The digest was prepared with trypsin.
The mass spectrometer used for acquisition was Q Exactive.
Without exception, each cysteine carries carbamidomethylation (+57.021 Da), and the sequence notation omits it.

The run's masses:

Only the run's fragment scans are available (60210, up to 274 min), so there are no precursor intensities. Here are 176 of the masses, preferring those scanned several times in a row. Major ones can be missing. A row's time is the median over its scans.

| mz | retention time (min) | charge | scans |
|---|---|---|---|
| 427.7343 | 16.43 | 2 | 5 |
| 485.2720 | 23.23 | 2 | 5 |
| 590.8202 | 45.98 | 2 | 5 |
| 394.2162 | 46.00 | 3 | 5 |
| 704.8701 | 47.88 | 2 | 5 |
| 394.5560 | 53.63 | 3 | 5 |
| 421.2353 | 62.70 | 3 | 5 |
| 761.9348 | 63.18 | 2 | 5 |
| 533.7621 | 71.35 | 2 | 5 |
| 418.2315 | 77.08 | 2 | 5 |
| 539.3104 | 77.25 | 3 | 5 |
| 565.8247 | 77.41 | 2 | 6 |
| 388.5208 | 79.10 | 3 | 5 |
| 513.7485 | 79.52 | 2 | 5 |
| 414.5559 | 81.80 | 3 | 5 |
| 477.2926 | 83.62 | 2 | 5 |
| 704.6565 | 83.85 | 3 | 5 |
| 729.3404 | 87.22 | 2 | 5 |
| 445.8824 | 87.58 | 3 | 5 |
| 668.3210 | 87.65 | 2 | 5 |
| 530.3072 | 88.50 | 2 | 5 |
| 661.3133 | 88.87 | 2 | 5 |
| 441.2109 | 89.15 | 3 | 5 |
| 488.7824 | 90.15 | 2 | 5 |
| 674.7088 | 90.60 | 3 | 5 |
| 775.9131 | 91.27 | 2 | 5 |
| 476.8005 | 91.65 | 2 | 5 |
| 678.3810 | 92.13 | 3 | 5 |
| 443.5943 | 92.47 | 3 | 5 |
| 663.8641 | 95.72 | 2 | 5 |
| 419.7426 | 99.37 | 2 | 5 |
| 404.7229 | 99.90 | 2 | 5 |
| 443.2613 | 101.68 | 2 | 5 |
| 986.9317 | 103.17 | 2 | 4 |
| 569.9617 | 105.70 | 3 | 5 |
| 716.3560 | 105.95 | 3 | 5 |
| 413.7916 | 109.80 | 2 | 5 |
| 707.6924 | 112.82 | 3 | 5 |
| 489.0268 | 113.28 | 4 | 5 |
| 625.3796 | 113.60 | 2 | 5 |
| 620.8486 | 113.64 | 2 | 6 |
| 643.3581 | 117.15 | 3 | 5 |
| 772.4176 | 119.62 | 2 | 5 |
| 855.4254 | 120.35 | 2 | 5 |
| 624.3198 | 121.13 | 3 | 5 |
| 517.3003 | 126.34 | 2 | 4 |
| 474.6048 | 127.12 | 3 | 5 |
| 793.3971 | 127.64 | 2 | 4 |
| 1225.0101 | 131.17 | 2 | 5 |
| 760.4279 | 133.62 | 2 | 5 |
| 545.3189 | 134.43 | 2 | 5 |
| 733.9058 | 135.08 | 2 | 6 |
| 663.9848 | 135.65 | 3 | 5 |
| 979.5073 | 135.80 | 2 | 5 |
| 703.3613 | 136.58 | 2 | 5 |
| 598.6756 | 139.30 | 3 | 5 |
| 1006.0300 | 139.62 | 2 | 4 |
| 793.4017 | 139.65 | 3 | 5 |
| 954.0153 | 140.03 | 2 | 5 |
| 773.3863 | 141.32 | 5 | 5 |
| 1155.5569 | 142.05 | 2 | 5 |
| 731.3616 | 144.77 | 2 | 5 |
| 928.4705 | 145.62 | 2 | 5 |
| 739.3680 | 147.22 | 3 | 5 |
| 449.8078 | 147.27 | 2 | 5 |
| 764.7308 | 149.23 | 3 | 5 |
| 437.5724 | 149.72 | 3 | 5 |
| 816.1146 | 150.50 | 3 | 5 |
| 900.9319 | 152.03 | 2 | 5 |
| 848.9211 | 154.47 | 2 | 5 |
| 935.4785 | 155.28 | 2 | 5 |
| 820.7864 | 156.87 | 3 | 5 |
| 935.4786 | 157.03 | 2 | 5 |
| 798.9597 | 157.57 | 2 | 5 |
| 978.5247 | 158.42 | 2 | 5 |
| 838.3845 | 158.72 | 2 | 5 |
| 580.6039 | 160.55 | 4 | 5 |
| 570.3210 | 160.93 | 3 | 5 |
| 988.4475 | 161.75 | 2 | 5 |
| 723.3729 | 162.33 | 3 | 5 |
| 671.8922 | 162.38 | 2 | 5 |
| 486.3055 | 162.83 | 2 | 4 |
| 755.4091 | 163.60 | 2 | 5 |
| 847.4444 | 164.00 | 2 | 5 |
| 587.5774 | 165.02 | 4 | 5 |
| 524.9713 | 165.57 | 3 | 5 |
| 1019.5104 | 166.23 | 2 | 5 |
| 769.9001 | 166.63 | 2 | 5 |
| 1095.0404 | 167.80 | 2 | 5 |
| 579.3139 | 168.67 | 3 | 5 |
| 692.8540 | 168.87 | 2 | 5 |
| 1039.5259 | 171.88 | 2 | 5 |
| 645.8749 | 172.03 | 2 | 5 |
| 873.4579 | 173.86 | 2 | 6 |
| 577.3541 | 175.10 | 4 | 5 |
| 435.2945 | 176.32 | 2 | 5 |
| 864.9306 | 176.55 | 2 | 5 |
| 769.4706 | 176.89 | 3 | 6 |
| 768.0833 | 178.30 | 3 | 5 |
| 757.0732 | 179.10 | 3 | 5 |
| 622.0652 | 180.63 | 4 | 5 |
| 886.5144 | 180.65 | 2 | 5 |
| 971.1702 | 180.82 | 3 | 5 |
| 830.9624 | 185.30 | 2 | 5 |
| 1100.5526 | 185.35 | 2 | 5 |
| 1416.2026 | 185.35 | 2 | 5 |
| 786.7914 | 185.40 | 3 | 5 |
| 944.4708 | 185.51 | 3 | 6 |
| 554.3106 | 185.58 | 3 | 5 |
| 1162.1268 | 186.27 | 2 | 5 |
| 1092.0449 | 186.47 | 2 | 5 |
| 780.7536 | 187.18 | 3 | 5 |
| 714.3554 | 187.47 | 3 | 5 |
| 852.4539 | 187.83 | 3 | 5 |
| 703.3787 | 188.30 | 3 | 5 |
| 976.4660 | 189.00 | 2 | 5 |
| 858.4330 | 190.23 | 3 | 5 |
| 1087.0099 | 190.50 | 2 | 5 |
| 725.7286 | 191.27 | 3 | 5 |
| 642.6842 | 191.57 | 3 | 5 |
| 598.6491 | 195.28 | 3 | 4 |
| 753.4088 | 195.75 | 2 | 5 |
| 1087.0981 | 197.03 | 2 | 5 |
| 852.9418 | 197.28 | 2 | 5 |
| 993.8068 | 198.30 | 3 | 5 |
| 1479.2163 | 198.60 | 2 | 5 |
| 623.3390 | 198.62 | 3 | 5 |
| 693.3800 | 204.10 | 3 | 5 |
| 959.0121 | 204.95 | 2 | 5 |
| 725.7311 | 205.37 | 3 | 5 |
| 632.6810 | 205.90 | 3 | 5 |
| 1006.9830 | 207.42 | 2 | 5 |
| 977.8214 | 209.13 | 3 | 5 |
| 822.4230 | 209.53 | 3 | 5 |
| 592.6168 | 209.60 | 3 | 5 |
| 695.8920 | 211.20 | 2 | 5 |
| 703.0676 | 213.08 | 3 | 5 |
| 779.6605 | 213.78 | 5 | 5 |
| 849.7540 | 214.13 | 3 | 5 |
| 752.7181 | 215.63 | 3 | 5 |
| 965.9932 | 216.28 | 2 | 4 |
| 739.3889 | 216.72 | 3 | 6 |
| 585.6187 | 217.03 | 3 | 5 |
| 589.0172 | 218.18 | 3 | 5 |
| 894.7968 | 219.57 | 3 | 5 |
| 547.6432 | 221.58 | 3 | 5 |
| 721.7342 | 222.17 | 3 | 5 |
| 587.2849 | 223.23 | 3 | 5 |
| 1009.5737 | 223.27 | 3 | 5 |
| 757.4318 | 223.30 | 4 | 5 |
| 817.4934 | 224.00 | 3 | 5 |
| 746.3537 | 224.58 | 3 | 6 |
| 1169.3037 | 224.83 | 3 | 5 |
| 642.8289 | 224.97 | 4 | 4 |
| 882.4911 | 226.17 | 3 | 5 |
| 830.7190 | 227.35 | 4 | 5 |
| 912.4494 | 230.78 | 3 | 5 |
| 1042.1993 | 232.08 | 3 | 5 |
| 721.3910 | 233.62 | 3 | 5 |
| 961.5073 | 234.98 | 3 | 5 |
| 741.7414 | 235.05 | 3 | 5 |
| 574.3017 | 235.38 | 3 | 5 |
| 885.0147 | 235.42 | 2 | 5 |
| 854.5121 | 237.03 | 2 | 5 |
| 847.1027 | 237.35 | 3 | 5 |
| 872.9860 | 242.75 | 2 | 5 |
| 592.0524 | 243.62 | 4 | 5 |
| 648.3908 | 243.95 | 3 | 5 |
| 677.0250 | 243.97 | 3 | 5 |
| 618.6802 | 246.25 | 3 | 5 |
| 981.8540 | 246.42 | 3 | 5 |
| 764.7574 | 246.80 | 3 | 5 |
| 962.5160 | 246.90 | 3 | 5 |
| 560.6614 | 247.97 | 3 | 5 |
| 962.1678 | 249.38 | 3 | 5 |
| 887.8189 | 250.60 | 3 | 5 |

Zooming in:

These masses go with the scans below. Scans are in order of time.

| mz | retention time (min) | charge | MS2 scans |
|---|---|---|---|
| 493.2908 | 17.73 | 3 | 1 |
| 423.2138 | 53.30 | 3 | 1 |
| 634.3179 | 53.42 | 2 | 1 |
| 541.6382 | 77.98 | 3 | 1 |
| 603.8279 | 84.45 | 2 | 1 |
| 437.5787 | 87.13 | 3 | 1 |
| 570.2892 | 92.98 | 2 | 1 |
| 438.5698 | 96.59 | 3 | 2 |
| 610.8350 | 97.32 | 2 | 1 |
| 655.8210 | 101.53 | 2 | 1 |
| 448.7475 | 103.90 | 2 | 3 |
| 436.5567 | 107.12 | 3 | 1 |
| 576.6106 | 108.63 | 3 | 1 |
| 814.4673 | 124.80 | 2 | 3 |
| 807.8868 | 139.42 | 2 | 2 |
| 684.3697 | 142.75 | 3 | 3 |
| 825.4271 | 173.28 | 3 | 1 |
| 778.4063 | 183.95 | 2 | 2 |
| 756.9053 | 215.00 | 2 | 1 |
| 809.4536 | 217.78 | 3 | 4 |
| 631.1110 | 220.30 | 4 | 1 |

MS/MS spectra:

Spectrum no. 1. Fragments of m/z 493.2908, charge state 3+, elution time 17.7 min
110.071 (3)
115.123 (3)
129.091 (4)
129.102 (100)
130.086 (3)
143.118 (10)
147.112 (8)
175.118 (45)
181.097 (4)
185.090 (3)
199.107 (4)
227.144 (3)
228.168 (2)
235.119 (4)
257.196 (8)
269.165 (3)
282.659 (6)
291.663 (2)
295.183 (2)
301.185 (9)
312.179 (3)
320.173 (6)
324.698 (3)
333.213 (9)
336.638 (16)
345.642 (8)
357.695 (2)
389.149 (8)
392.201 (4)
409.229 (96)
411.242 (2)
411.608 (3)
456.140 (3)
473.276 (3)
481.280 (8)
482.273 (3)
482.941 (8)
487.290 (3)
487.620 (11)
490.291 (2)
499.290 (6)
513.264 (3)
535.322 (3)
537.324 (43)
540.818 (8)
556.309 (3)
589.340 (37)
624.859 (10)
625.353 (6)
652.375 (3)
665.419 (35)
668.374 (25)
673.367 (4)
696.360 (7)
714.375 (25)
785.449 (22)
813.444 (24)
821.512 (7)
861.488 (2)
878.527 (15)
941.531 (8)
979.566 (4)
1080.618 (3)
Peptide call: K(me)SAPTTGGVKKPHR
Confidence: 0.90
Also possible: none close
Ion assignments:
m/z 409.229: y3
m/z 175.118: y1
m/z 537.324: y4
m/z 589.340: y11++
m/z 665.419: y5
m/z 714.375: b8
m/z 668.374: y13++
m/z 813.444: b9
m/z 785.449: a9
m/z 878.527: y8
m/z 624.859: y12++
m/z 301.185: b3
m/z 333.213: y5++
m/z 257.196: int(KK)
m/z 540.818: y10++
m/z 941.531: b10
m/z 481.280: b5-H2O
m/z 821.512: y7
m/z 696.360: b8-H2O
m/z 320.173: b7-H2O++
m/z 499.290: b5
m/z 235.119: int(PH)
m/z 979.566: y9
m/z 181.097: int(PT-H2O)
m/z 199.107: int(PT)
m/z 392.201: y3-NH3
m/z 269.165: y4++
m/z 1080.618: y10
m/z 312.179: y2
m/z 652.375: b13++
m/z 110.071: immonium H
m/z 115.123: a1
m/z 535.322: b11++
m/z 487.290: p-H2O+++
m/z 513.264: int(PTTGGV)
m/z 324.698: y5-NH3++
m/z 490.291: y9++
m/z 357.695: b8++
m/z 291.663: b6-H2O++
m/z 228.168: int(VK)

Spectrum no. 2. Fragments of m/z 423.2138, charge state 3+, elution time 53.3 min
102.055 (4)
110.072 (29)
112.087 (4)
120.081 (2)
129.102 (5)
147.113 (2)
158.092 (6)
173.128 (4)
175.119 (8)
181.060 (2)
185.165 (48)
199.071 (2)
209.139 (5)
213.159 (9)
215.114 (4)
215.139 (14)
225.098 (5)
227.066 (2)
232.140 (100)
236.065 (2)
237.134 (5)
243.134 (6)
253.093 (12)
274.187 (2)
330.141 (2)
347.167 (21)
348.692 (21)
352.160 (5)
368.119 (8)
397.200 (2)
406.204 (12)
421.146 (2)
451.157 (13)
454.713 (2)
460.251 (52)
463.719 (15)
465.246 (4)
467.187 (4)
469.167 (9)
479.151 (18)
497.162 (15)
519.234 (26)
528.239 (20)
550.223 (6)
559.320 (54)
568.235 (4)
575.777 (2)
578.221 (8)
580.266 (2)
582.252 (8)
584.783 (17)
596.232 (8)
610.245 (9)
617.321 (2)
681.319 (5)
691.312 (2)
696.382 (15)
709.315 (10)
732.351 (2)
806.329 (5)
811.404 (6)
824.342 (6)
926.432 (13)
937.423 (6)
Peptide call: VLEDDHVIDGR
Confidence: 0.99
Also possible: none close
Ion assignments:
m/z 232.140: y2
m/z 559.320: y5
m/z 460.251: y4
m/z 185.165: a2
m/z 110.072: immonium H
m/z 519.234: y9-H2O++
m/z 348.692: y6++
m/z 347.167: y3
m/z 528.239: y9++
m/z 584.783: y10++
m/z 696.382: y6
m/z 463.719: y8++
m/z 497.162: int(EDDH)
m/z 215.139: int(LE-CO)
m/z 926.432: y8
m/z 406.204: y7++
m/z 253.093: int(DH)
m/z 709.315: b6
m/z 213.159: b2
m/z 175.119: y1
m/z 368.119: int(DDH)
m/z 158.092: y1-NH3
m/z 811.404: y7
m/z 243.134: int(LE)
m/z 237.134: int(HV)
m/z 681.319: a6
m/z 352.160: int(DHV)
m/z 209.139: int(HV-CO)
m/z 225.098: int(DH-CO)
m/z 465.246: int(DHVI)
m/z 215.114: y2-NH3
m/z 102.055: immonium E
m/z 467.187: int(DDHV)
m/z 112.087: immonium R-NH3
m/z 330.141: y3-NH3
m/z 397.200: y7-H2O++
m/z 575.777: y10-H2O++
m/z 454.713: y8-H2O++

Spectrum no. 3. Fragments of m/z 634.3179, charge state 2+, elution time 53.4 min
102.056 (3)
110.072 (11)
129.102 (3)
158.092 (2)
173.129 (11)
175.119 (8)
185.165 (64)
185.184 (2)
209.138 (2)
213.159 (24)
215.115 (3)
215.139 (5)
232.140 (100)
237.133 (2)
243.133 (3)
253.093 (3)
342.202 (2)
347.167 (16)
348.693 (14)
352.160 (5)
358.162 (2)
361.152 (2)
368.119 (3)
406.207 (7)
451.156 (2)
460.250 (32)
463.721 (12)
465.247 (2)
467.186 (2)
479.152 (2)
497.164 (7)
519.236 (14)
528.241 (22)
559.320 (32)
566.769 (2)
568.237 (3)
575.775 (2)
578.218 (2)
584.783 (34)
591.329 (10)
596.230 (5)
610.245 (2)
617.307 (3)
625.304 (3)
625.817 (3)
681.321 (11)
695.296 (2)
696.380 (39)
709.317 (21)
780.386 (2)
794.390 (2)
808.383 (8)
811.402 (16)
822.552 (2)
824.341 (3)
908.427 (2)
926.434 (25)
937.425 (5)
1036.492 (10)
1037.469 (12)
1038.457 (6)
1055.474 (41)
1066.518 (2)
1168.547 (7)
The same neutral mass as scan 2, at another charge and at about the same time. The peaks in common include that scan's y6, y6++, y7, y7++, y8, y8++, y9++ and y10++.
Peptide call: VLEDDHVIDGR
Confidence: 0.99
Also possible: none close
Ion assignments:
m/z 232.140: y2
m/z 185.165: a2
m/z 1055.474: y9
m/z 696.380: y6
m/z 584.783: y10++
m/z 460.250: y4
m/z 559.320: y5
m/z 926.434: y8
m/z 213.159: b2
m/z 528.241: y9++
m/z 709.317: b6
m/z 811.402: y7
m/z 347.167: y3
m/z 348.693: y6++
m/z 519.236: y9-H2O++
m/z 1037.469: y9-H2O
m/z 463.721: y8++
m/z 110.072: immonium H
m/z 681.321: a6
m/z 1036.492: b9
m/z 808.383: b7
m/z 175.119: y1
m/z 1168.547: y10
m/z 406.207: y7++
m/z 497.164: int(EDDH)
m/z 215.139: int(LE-CO)
m/z 352.160: int(DHV)
m/z 243.133: int(LE)
m/z 253.093: int(DH)
m/z 368.119: int(DDH)
m/z 215.115: y2-NH3
m/z 102.056: immonium E
m/z 237.133: int(HV)
m/z 465.247: int(DHVI)
m/z 358.162: int(LED)
m/z 158.092: y1-NH3
m/z 467.186: int(DDHV)
m/z 780.386: a7
m/z 575.775: y10-H2O++
m/z 209.138: int(HV-CO)
m/z 342.202: b3
m/z 908.427: y8-H2O

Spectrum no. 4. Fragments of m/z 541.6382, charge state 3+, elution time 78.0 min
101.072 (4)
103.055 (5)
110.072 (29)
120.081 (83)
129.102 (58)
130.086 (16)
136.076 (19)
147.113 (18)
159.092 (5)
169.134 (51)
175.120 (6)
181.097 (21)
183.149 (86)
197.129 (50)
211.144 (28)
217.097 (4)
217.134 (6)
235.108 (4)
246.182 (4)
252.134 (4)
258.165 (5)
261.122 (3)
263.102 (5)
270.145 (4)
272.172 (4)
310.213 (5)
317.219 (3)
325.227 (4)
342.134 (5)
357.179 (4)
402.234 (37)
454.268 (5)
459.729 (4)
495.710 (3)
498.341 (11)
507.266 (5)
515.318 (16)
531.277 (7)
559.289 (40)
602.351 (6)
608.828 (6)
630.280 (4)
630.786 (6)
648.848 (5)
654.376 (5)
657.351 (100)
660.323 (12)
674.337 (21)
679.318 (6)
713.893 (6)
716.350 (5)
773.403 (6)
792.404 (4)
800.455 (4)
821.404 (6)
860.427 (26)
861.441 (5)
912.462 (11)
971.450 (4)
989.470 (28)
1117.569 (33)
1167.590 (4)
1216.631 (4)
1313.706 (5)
Peptide call: VPIPVKESLEEPSAK
Confidence: 0.99
Also possible: none close
Ion assignments:
m/z 657.351: y12++
m/z 183.149: int(PI-CO)
m/z 129.102: y1-H2O
m/z 169.134: a2
m/z 197.129: b2
m/z 559.289: y10++
m/z 402.234: y4
m/z 1117.569: y10
m/z 989.470: y9
m/z 211.144: int(PI)
m/z 860.427: y8
m/z 147.113: y1
m/z 130.086: y1-NH3
m/z 660.323: y6
m/z 531.277: y5
m/z 713.893: y13++
m/z 773.403: y7
m/z 608.828: y11++
m/z 648.848: y12-NH3++
m/z 310.213: b3
m/z 1313.706: y12
m/z 454.268: int(PVKE)
m/z 1216.631: y11

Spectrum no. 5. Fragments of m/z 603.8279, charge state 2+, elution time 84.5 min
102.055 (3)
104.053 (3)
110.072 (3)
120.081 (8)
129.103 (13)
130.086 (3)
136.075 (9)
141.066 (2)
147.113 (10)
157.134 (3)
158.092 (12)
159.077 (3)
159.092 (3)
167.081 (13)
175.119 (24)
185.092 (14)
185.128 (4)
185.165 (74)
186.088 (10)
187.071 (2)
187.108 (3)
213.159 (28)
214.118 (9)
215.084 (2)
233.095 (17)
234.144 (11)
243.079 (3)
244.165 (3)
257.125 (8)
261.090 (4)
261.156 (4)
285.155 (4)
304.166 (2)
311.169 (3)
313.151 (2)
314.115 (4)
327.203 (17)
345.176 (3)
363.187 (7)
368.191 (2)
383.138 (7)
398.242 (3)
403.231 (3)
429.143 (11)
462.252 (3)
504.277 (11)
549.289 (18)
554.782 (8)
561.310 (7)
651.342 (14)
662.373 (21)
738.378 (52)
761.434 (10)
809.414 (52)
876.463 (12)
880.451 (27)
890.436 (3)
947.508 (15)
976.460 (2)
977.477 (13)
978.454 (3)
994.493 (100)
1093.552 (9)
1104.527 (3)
Peptide call: IVNAGSFTIER
Confidence: 0.99
Also possible: none close
Ion assignments:
m/z 994.493: y9
m/z 185.165: a2
m/z 809.414: y7
m/z 213.159: b2
m/z 880.451: y8
m/z 175.119: y1
m/z 327.203: b3
m/z 158.092: y1-NH3
m/z 186.088: int(NA)
m/z 214.118: int(VN)
m/z 1093.552: y10
m/z 120.081: immonium F
m/z 285.155: int(VNA)
m/z 102.055: immonium E
m/z 398.242: b4
m/z 368.191: y6-NH3++

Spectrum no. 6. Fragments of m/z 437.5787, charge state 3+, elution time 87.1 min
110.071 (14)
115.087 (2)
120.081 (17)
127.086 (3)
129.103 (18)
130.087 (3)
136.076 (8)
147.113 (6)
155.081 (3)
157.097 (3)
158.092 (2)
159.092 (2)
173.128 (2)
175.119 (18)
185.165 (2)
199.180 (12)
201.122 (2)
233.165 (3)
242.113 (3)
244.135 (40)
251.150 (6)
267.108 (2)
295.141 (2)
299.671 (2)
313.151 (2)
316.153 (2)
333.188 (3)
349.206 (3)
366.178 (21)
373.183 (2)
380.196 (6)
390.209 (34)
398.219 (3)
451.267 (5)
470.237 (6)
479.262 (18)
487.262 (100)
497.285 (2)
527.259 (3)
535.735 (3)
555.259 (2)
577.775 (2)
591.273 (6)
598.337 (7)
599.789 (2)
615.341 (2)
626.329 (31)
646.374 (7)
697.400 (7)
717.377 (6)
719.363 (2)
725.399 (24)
Peptide call: VEHLFVVPGSAR
Confidence: 0.99
Also possible: none close
Ion assignments:
m/z 487.262: y5
m/z 244.135: y5++
m/z 390.209: y4
m/z 626.329: b5
m/z 725.399: b6
m/z 366.178: b3
m/z 175.119: y1
m/z 479.262: b4
m/z 120.081: immonium F
m/z 110.071: immonium H
m/z 598.337: a5
m/z 697.400: a6
m/z 251.150: int(HL)
m/z 470.237: y5-NH3
m/z 380.196: int(EHL)
m/z 451.267: a4
m/z 333.188: y3
m/z 527.259: int(EHLF)
m/z 242.113: int(PGS)
m/z 127.086: int(PG-CO)
m/z 155.081: int(PG)
m/z 398.219: int(HLF)
m/z 201.122: a2
m/z 267.108: int(EH)
m/z 497.285: int(HLFV)
m/z 373.183: y4-NH3
m/z 313.151: int(PGSA)
m/z 158.092: y1-NH3

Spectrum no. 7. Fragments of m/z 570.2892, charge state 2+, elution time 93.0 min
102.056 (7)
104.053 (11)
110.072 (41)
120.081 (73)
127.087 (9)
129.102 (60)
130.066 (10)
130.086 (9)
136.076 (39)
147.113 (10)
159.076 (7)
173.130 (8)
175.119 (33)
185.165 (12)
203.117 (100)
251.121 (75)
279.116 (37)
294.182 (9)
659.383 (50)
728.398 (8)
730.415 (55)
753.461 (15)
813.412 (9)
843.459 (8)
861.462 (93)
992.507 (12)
Peptide call: FMMANGTLVR
Confidence: 0.95
Also possible: none close
Ion assignments:
m/z 861.462: y8
m/z 251.121: a2
m/z 120.081: immonium F
m/z 730.415: y7
m/z 659.383: y6
m/z 279.116: b2
m/z 175.119: y1
m/z 992.507: y9
m/z 104.053: immonium M
m/z 843.459: y8-H2O
m/z 159.076: int(GT)

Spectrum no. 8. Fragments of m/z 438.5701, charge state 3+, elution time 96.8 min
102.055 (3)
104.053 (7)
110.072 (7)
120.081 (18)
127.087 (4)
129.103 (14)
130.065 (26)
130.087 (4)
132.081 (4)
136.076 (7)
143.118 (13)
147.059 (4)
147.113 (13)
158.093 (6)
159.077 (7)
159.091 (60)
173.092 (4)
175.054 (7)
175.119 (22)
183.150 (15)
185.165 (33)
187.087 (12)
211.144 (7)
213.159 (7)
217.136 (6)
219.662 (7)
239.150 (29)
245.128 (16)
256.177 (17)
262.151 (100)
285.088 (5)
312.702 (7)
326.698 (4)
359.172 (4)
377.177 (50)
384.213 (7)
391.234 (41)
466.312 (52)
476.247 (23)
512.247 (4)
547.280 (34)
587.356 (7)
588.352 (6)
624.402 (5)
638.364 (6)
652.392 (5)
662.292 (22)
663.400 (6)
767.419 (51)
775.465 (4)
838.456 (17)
Peptide call: VRPIWDAVDSR
Confidence: 0.99
Also possible: none close
Ion assignments:
m/z 262.151: y2
m/z 159.091: immonium W
m/z 466.312: b4
m/z 767.419: b6
m/z 377.177: y3
m/z 547.280: y5
m/z 239.150: b2-NH3
m/z 476.247: y4
m/z 175.119: y1
m/z 838.456: b7
m/z 256.177: b2
m/z 183.150: int(PI-CO)
m/z 384.213: b6++
m/z 211.144: int(PI)
m/z 158.093: y1-NH3
m/z 652.392: b5
m/z 512.247: int(PIWD)
m/z 326.698: b5++

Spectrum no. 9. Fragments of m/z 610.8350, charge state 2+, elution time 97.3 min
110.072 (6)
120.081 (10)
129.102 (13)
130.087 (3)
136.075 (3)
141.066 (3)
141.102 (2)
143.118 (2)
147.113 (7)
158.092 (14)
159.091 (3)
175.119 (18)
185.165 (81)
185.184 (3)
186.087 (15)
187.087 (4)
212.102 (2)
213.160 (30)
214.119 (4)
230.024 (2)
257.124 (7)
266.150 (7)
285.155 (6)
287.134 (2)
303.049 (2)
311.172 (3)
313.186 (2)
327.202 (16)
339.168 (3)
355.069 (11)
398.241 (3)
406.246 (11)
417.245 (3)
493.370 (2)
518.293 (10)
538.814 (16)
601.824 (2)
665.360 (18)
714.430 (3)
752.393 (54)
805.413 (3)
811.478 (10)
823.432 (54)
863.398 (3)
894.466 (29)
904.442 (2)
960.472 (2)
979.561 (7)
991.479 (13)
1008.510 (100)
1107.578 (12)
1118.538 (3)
Peptide call: unassigned

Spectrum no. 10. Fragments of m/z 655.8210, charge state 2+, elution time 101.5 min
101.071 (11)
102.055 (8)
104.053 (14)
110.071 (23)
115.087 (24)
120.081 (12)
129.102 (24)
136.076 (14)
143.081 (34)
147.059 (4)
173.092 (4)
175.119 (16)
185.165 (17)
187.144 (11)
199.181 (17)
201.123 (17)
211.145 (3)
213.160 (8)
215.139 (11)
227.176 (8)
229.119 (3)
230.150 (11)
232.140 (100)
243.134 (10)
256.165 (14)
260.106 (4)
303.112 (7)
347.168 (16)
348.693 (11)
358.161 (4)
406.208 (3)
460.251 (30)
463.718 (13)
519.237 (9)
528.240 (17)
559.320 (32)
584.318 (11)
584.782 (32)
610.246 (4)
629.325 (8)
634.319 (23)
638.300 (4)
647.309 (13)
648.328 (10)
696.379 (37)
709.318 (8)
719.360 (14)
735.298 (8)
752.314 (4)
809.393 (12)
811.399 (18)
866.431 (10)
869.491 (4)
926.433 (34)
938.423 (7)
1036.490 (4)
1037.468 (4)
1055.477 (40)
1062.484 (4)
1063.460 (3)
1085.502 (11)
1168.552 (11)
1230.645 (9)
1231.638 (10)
Relative to scan 3, this peptide measures about 43.01 Da heavier. Shared peaks include that scan's y7, y7++, y8, y8++, y9, y9++, y10 and y10++. Shifted by that mass: scan 3's b2 to 256.165, b6 to 752.314.
Peptide call: (carb)-VLEDDHVIDGR
Confidence: 0.80
Also possible: none close
Ion assignments:
m/z 232.140: y2
m/z 1055.477: y9
m/z 696.379: y6
m/z 143.081: b1
m/z 926.433: y8
m/z 559.320: y5
m/z 584.782: y10++
m/z 460.251: y4
m/z 115.087: a1
m/z 110.071: immonium H
m/z 811.399: y7
m/z 201.123: int(ID-CO)
m/z 528.240: y9++
m/z 185.165: int(VI-CO)
m/z 175.119: y1
m/z 347.168: y3
m/z 256.165: b2
m/z 647.309: p-NH3++
m/z 463.718: y8++
m/z 1168.552: y10
m/z 348.693: y6++
m/z 215.139: int(LE-CO)
m/z 243.134: int(LE)
m/z 519.237: y9-H2O++
m/z 213.160: int(VI)
m/z 102.055: immonium E
m/z 358.161: int(LED)
m/z 1037.468: y9-H2O
m/z 752.314: b6
m/z 229.119: int(ID)
m/z 406.208: y7++

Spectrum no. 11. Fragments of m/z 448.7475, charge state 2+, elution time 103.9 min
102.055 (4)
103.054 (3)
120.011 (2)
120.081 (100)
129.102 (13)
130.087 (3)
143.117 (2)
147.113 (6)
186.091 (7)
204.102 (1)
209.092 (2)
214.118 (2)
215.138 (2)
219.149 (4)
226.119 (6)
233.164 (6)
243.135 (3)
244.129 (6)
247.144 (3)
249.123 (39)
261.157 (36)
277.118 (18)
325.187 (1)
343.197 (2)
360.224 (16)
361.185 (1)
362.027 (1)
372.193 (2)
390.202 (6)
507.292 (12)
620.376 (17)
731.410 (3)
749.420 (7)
Peptide call: FELFVNK
Confidence: 0.99
Also possible: none close
Ion assignments:
m/z 120.081: immonium F
m/z 249.123: a2
m/z 261.157: y2
m/z 277.118: b2
m/z 620.376: y5
m/z 360.224: y3
m/z 129.102: y1-H2O
m/z 507.292: y4
m/z 749.420: y6
m/z 244.129: y2-NH3
m/z 147.113: y1
m/z 390.202: b3
m/z 102.055: immonium E
m/z 219.149: int(FV-CO)
m/z 130.087: y1-NH3
m/z 243.135: int(EL)
m/z 247.144: int(FV)
m/z 731.410: y6-H2O
m/z 372.193: b3-H2O
m/z 343.197: y3-NH3
m/z 215.138: int(EL-CO)
m/z 214.118: int(VN)
m/z 361.185: int(FVN)

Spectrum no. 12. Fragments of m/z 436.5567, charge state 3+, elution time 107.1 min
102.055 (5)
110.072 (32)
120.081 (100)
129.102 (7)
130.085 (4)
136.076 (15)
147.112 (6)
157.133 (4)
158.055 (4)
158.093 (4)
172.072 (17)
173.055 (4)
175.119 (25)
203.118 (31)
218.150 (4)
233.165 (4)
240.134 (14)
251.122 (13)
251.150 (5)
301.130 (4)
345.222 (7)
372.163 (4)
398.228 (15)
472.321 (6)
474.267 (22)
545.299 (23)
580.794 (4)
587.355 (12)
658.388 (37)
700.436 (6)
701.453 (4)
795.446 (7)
Peptide call: FMAYHLAELGR
Confidence: 0.99
Also possible: none close
Ion assignments:
m/z 120.081: immonium F
m/z 658.388: y6
m/z 110.072: immonium H
m/z 175.119: y1
m/z 545.299: y5
m/z 474.267: y4
m/z 136.076: immonium Y
m/z 398.228: y7++
m/z 251.122: a2
m/z 345.222: y3
m/z 795.446: y7
m/z 102.055: immonium E
m/z 251.150: int(HL)
m/z 580.794: y10++
m/z 158.093: y1-NH3
m/z 301.130: int(YH)

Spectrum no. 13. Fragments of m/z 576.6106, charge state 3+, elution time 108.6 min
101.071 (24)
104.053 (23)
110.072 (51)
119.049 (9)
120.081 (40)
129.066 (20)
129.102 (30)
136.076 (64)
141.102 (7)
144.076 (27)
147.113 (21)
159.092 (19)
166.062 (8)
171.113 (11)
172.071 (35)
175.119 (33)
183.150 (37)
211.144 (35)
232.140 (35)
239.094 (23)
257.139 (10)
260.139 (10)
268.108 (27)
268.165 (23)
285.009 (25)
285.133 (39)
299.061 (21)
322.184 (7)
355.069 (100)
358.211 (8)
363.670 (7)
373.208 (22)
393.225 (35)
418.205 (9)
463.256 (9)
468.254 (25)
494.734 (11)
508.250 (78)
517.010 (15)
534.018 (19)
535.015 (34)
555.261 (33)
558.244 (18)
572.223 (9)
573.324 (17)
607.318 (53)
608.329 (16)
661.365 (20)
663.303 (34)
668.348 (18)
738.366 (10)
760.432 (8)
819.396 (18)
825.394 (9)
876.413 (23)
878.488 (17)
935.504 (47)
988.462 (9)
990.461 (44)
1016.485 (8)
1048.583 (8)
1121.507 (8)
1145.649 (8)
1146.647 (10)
Peptide call: LYRDDVGGNMVDAFR
Confidence: 0.99
Also possible: none close
Ion assignments:
m/z 508.250: y4
m/z 136.076: immonium Y
m/z 607.318: y5
m/z 990.461: b9
m/z 120.081: immonium F
m/z 393.225: y3
m/z 663.303: b5
m/z 175.119: y1
m/z 876.413: b8
m/z 104.053: immonium M
m/z 819.396: b7
m/z 738.366: y6
m/z 1121.507: b10
m/z 322.184: y2

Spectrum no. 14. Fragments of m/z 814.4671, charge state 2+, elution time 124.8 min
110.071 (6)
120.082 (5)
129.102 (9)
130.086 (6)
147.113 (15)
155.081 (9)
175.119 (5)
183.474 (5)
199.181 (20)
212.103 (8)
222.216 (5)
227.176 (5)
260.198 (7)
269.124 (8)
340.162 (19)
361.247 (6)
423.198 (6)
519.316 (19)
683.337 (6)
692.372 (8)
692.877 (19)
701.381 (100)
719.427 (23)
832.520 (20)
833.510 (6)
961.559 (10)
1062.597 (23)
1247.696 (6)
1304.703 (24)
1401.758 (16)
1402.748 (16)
Peptide call: LLPGGGATELTVSATLK
Confidence: 0.99
Also possible: none close
Ion assignments:
m/z 701.381: y15++
m/z 1304.703: y14
m/z 1062.597: y10
m/z 719.427: y7
m/z 199.181: a2
m/z 832.520: y8
m/z 692.877: y15-NH3++
m/z 340.162: int(PGGGA)
m/z 519.316: y5
m/z 1401.758: y15
m/z 147.113: y1
m/z 961.559: y9
m/z 155.081: int(PG)
m/z 129.102: y1-H2O
m/z 269.124: int(PGGG)
m/z 212.103: int(PGG)
m/z 692.372: y15-H2O++
m/z 260.198: y2
m/z 361.247: y3
m/z 1247.696: y13
m/z 130.086: y1-NH3
m/z 227.176: b2

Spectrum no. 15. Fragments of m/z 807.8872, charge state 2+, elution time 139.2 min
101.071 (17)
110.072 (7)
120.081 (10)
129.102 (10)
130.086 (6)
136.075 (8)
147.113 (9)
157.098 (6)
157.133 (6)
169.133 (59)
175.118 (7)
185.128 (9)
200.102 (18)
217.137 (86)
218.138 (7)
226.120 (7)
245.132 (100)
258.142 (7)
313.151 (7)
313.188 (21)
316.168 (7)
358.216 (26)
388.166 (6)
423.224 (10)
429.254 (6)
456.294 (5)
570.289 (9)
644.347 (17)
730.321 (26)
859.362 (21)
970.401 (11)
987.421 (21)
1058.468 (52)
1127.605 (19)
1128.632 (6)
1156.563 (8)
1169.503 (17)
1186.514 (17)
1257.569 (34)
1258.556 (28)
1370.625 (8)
Peptide call: LMLAQAQECFFEK
Confidence: 0.99
Also possible: none close
Ion assignments:
m/z 245.132: b2
m/z 217.137: a2
m/z 1058.468: y8
m/z 1257.569: y10
m/z 358.216: b3
m/z 730.321: y5
m/z 313.188: int(LAQ)
m/z 859.362: y6
m/z 987.421: y7
m/z 200.102: int(AQ)
m/z 1186.514: y9
m/z 101.071: immonium Q
m/z 1169.503: y9-NH3
m/z 970.401: y7-NH3
m/z 120.081: immonium F
m/z 129.102: y1-H2O
m/z 423.224: y3
m/z 570.289: y4
m/z 147.113: y1
m/z 185.128: int(LA)
m/z 1370.625: y11
m/z 258.142: y2-H2O
m/z 316.168: int(MLA)
m/z 218.138: a2 isotope
m/z 157.133: int(LA-CO)
m/z 429.254: b4
m/z 130.086: y1-NH3

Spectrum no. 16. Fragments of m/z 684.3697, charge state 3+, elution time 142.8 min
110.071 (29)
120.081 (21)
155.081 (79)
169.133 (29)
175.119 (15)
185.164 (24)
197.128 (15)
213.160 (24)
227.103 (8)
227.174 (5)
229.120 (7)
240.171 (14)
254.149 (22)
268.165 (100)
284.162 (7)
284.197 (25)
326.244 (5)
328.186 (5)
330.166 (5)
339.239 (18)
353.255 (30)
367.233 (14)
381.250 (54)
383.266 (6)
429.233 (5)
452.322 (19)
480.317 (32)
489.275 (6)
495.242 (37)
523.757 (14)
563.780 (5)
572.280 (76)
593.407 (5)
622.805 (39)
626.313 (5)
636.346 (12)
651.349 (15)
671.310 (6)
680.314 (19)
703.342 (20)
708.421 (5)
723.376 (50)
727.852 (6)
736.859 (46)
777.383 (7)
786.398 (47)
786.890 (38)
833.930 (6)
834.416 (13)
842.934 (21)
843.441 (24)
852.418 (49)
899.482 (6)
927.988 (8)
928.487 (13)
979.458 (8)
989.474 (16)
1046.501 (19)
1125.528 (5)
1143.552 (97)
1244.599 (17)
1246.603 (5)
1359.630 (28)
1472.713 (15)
Peptide call: VPGLLVIDTPGHESFSNLR
Confidence: 0.99
Also possible: none close
Ion assignments:
m/z 268.165: int(PGL)
m/z 1143.552: y10
m/z 155.081: int(PG)
m/z 572.280: y10++
m/z 381.250: int(PGLL)
m/z 723.376: y6
m/z 852.418: y7
m/z 786.398: y14++
m/z 736.859: y13++
m/z 622.805: y11++
m/z 495.242: y8++
m/z 480.317: b5
m/z 169.133: a2
m/z 110.071: immonium H
m/z 1359.630: y12
m/z 284.197: int(GLL)
m/z 213.160: int(LV)
m/z 185.164: int(LV-CO)
m/z 843.441: y15++ isotope
m/z 254.149: b3
m/z 842.934: y15++
m/z 120.081: immonium F
m/z 452.322: a5
m/z 1046.501: y9
m/z 680.314: y12++
m/z 339.239: a4
m/z 1244.599: y11
m/z 989.474: y8
m/z 197.128: b2
m/z 651.349: y18+++
m/z 1472.713: y13
m/z 175.119: y1
m/z 367.233: b4
m/z 523.757: y9++
m/z 928.487: y17++ isotope
m/z 834.416: y7-H2O
m/z 636.346: y5
m/z 927.988: y17++
m/z 777.383: y14-H2O++
m/z 229.120: int(ID)
m/z 727.852: y13-H2O++
m/z 833.930: y15-H2O++
m/z 899.482: y16++
m/z 671.310: y12-H2O++
m/z 489.275: y4
m/z 383.266: int(GLLV)
m/z 227.174: int(LL)
m/z 429.233: int(VIDT)
m/z 328.186: int(VID)
m/z 330.166: int(IDT)
m/z 326.244: int(LLV)

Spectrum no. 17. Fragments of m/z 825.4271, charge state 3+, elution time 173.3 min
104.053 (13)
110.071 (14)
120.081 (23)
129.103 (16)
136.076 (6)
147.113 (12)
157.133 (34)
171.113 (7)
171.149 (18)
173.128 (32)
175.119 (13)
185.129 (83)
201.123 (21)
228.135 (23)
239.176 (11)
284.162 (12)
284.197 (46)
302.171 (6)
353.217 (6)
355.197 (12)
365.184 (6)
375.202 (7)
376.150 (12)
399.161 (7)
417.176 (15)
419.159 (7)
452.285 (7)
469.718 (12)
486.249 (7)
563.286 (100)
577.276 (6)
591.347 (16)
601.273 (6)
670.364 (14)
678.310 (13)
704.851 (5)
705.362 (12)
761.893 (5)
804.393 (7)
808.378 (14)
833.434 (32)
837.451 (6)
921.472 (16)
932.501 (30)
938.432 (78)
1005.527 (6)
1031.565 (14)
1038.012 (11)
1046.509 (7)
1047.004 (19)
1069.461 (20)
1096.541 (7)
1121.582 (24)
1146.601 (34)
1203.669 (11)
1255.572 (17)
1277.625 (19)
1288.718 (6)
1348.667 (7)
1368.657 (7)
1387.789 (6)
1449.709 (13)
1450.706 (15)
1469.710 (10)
Peptide call: unidentified

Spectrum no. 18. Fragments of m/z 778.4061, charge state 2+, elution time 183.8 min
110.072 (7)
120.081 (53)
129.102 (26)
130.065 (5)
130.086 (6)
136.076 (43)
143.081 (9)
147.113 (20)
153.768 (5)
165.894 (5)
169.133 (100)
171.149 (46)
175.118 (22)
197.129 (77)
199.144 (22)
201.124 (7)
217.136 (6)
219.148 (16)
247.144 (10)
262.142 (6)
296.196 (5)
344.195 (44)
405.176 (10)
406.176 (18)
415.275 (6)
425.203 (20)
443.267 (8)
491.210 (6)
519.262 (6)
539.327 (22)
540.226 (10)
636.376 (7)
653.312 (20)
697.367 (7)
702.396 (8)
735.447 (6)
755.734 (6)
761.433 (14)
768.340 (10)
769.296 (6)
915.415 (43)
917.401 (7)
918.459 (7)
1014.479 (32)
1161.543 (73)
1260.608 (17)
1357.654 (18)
Peptide call: VVPVFVFDLDYDK
Confidence: 0.99
Also possible: none close
Ion assignments:
m/z 169.133: int(VP-CO)
m/z 197.129: int(VP)
m/z 1161.543: y9
m/z 120.081: immonium F
m/z 171.149: a2
m/z 344.195: int(PVF)
m/z 136.076: immonium Y
m/z 915.415: y7
m/z 1014.479: y8
m/z 129.102: y1-H2O
m/z 199.144: b2
m/z 653.312: y5
m/z 147.113: y1
m/z 425.203: y3
m/z 1357.654: y11
m/z 1260.608: y10
m/z 219.148: int(VF-CO)
m/z 768.340: y6
m/z 247.144: int(VF)
m/z 540.226: y4
m/z 443.267: int(VPVF)
m/z 262.142: y2
m/z 491.210: int(FDLD)
m/z 130.086: y1-NH3
m/z 296.196: b3

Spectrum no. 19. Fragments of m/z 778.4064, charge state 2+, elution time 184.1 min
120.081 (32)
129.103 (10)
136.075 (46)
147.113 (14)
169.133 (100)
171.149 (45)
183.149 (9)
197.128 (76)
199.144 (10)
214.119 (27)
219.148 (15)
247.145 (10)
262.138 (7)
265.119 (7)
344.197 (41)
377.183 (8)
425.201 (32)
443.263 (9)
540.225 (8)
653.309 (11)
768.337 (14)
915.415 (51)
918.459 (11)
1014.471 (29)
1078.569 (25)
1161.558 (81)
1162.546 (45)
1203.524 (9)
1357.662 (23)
The same precursor as scan 18 and at about the same time. Shared peaks include scan 18's y3, y4, y5, y6, y7, y8, y9 and y11.
Peptide call: VVPVFVFDLDYDK
Confidence: 0.99
Also possible: none close
Ion assignments:
m/z 169.133: int(VP-CO)
m/z 1161.558: y9
m/z 197.128: int(VP)
m/z 915.415: y7
m/z 136.075: immonium Y
m/z 171.149: a2
m/z 344.197: int(PVF)
m/z 120.081: immonium F
m/z 425.201: y3
m/z 1014.471: y8
m/z 1357.662: y11
m/z 768.337: y6
m/z 147.113: y1
m/z 653.309: y5
m/z 199.144: b2
m/z 129.103: y1-H2O
m/z 443.263: int(VPVF)
m/z 540.225: y4
m/z 262.138: y2

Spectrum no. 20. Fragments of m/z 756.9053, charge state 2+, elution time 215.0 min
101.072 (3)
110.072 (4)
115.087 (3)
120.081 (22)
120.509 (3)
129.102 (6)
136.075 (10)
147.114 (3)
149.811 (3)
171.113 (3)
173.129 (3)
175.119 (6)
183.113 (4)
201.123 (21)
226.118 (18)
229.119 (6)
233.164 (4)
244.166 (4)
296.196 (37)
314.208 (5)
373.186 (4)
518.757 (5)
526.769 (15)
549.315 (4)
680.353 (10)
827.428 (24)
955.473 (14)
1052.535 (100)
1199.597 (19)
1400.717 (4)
Peptide call: LSIFPQFMFNLR
Confidence: 0.99
Also possible: none close
Ion assignments:
m/z 1052.535: y8
m/z 296.196: b3-H2O
m/z 827.428: y6
m/z 120.081: immonium F
m/z 201.123: b2
m/z 1199.597: y9
m/z 226.118: int(PQ)
m/z 526.769: y8++
m/z 955.473: y7
m/z 680.353: y5
m/z 175.119: y1
m/z 314.208: b3
m/z 549.315: y4
m/z 183.113: b2-H2O
m/z 373.186: int(FPQ)
m/z 173.129: a2
m/z 101.072: immonium Q

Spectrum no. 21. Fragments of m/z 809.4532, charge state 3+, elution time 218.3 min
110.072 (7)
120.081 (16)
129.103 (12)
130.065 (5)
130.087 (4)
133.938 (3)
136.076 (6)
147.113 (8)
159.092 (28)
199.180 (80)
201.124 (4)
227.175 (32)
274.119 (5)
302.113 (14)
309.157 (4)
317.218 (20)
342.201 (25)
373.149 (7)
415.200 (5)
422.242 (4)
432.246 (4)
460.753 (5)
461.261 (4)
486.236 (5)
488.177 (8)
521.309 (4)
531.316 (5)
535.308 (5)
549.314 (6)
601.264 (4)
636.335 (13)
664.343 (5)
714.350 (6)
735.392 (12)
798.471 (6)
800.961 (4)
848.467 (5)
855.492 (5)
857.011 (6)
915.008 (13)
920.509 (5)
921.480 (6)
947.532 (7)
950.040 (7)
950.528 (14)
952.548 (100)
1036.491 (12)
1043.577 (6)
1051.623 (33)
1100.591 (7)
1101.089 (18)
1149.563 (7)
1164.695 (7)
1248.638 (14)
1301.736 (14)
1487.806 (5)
Peptide call: ILDWADIVNAHIIPGPGIVDGLK
Confidence: 0.99
Also possible: none close
Ion assignments:
m/z 952.548: y10
m/z 199.180: a2
m/z 227.175: b2
m/z 159.092: immonium W
m/z 342.201: b3
m/z 317.218: y3
m/z 1101.089: y21++ isotope
m/z 302.113: int(DW)
m/z 1248.638: b11
m/z 129.103: y1-H2O
m/z 147.113: y1
m/z 488.177: int(DWAD)
m/z 110.072: immonium H
m/z 1100.591: y21++
m/z 950.040: y19++
m/z 373.149: int(DWA)
m/z 857.011: y17++
m/z 714.350: b6
m/z 798.471: y8
m/z 486.236: int(LDWA)
m/z 274.119: int(DW-CO)
m/z 855.492: y9
m/z 415.200: int(LDW)
m/z 531.316: y5
m/z 432.246: y4
m/z 521.309: int(PGPGIV)
m/z 130.087: y1-NH3
m/z 422.242: int(PGPGI)
m/z 309.157: int(PGPG)

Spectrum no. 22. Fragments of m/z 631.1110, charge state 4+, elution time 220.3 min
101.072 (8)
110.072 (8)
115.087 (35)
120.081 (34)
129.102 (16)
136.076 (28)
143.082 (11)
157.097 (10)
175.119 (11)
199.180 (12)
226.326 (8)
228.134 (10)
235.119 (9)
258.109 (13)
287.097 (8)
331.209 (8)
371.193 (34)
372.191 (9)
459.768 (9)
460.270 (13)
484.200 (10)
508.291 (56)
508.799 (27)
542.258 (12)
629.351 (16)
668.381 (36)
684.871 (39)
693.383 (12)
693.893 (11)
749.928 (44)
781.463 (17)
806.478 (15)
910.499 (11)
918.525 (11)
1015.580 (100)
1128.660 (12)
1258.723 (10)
Peptide call: AAGDNIVGVILLQELPHLSHLGVR
Confidence: 0.99
Also possible: none close
Ion assignments:
m/z 1015.580: y9
m/z 508.291: y9++
m/z 749.928: y13++
m/z 684.871: y12-NH3++
m/z 668.381: y6
m/z 115.087: a2
m/z 371.193: int(LQE)
m/z 781.463: y7
m/z 129.102: int(VG-CO)
m/z 629.351: y11++
m/z 806.478: y14++
m/z 258.109: int(QE)
m/z 693.383: y12++
m/z 542.258: b6
m/z 1128.660: y10
m/z 143.082: b2
m/z 175.119: y1
m/z 910.499: b10
m/z 918.525: y8
m/z 228.134: int(NI)
m/z 157.097: int(VG)
m/z 235.119: int(PH)
m/z 459.768: y8++
m/z 110.072: immonium H
m/z 287.097: int(GDN)
m/z 101.072: immonium Q
m/z 331.209: y3

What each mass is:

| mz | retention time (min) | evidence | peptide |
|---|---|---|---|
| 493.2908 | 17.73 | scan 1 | K(me)SAPTTGGVKKPHR |
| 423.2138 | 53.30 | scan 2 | VLEDDHVIDGR |
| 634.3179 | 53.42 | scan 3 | VLEDDHVIDGR |
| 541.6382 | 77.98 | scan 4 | VPIPVKESLEEPSAK |
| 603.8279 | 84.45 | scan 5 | IVNAGSFTIER |
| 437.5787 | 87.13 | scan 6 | VEHLFVVPGSAR |
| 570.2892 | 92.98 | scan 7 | FMMANGTLVR |
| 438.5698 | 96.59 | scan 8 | VRPIWDAVDSR |
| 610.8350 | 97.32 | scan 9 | not assigned |
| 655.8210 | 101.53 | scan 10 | (carb)-VLEDDHVIDGR (uncertain) |
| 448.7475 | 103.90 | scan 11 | FELFVNK |
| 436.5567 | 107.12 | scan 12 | FMAYHLAELGR |
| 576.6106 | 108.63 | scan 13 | LYRDDVGGNMVDAFR |
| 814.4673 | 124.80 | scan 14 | LLPGGGATELTVSATLK |
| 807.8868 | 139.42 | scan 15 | LMLAQAQECFFEK |
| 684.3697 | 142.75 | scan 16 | VPGLLVIDTPGHESFSNLR |
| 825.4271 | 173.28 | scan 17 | not assigned |
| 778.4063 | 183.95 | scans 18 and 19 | VVPVFVFDLDYDK |
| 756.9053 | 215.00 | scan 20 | LSIFPQFMFNLR |
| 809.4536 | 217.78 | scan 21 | ILDWADIVNAHIIPGPGIVDGLK |
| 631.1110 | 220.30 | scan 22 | AAGDNIVGVILLQELPHLSHLGVR |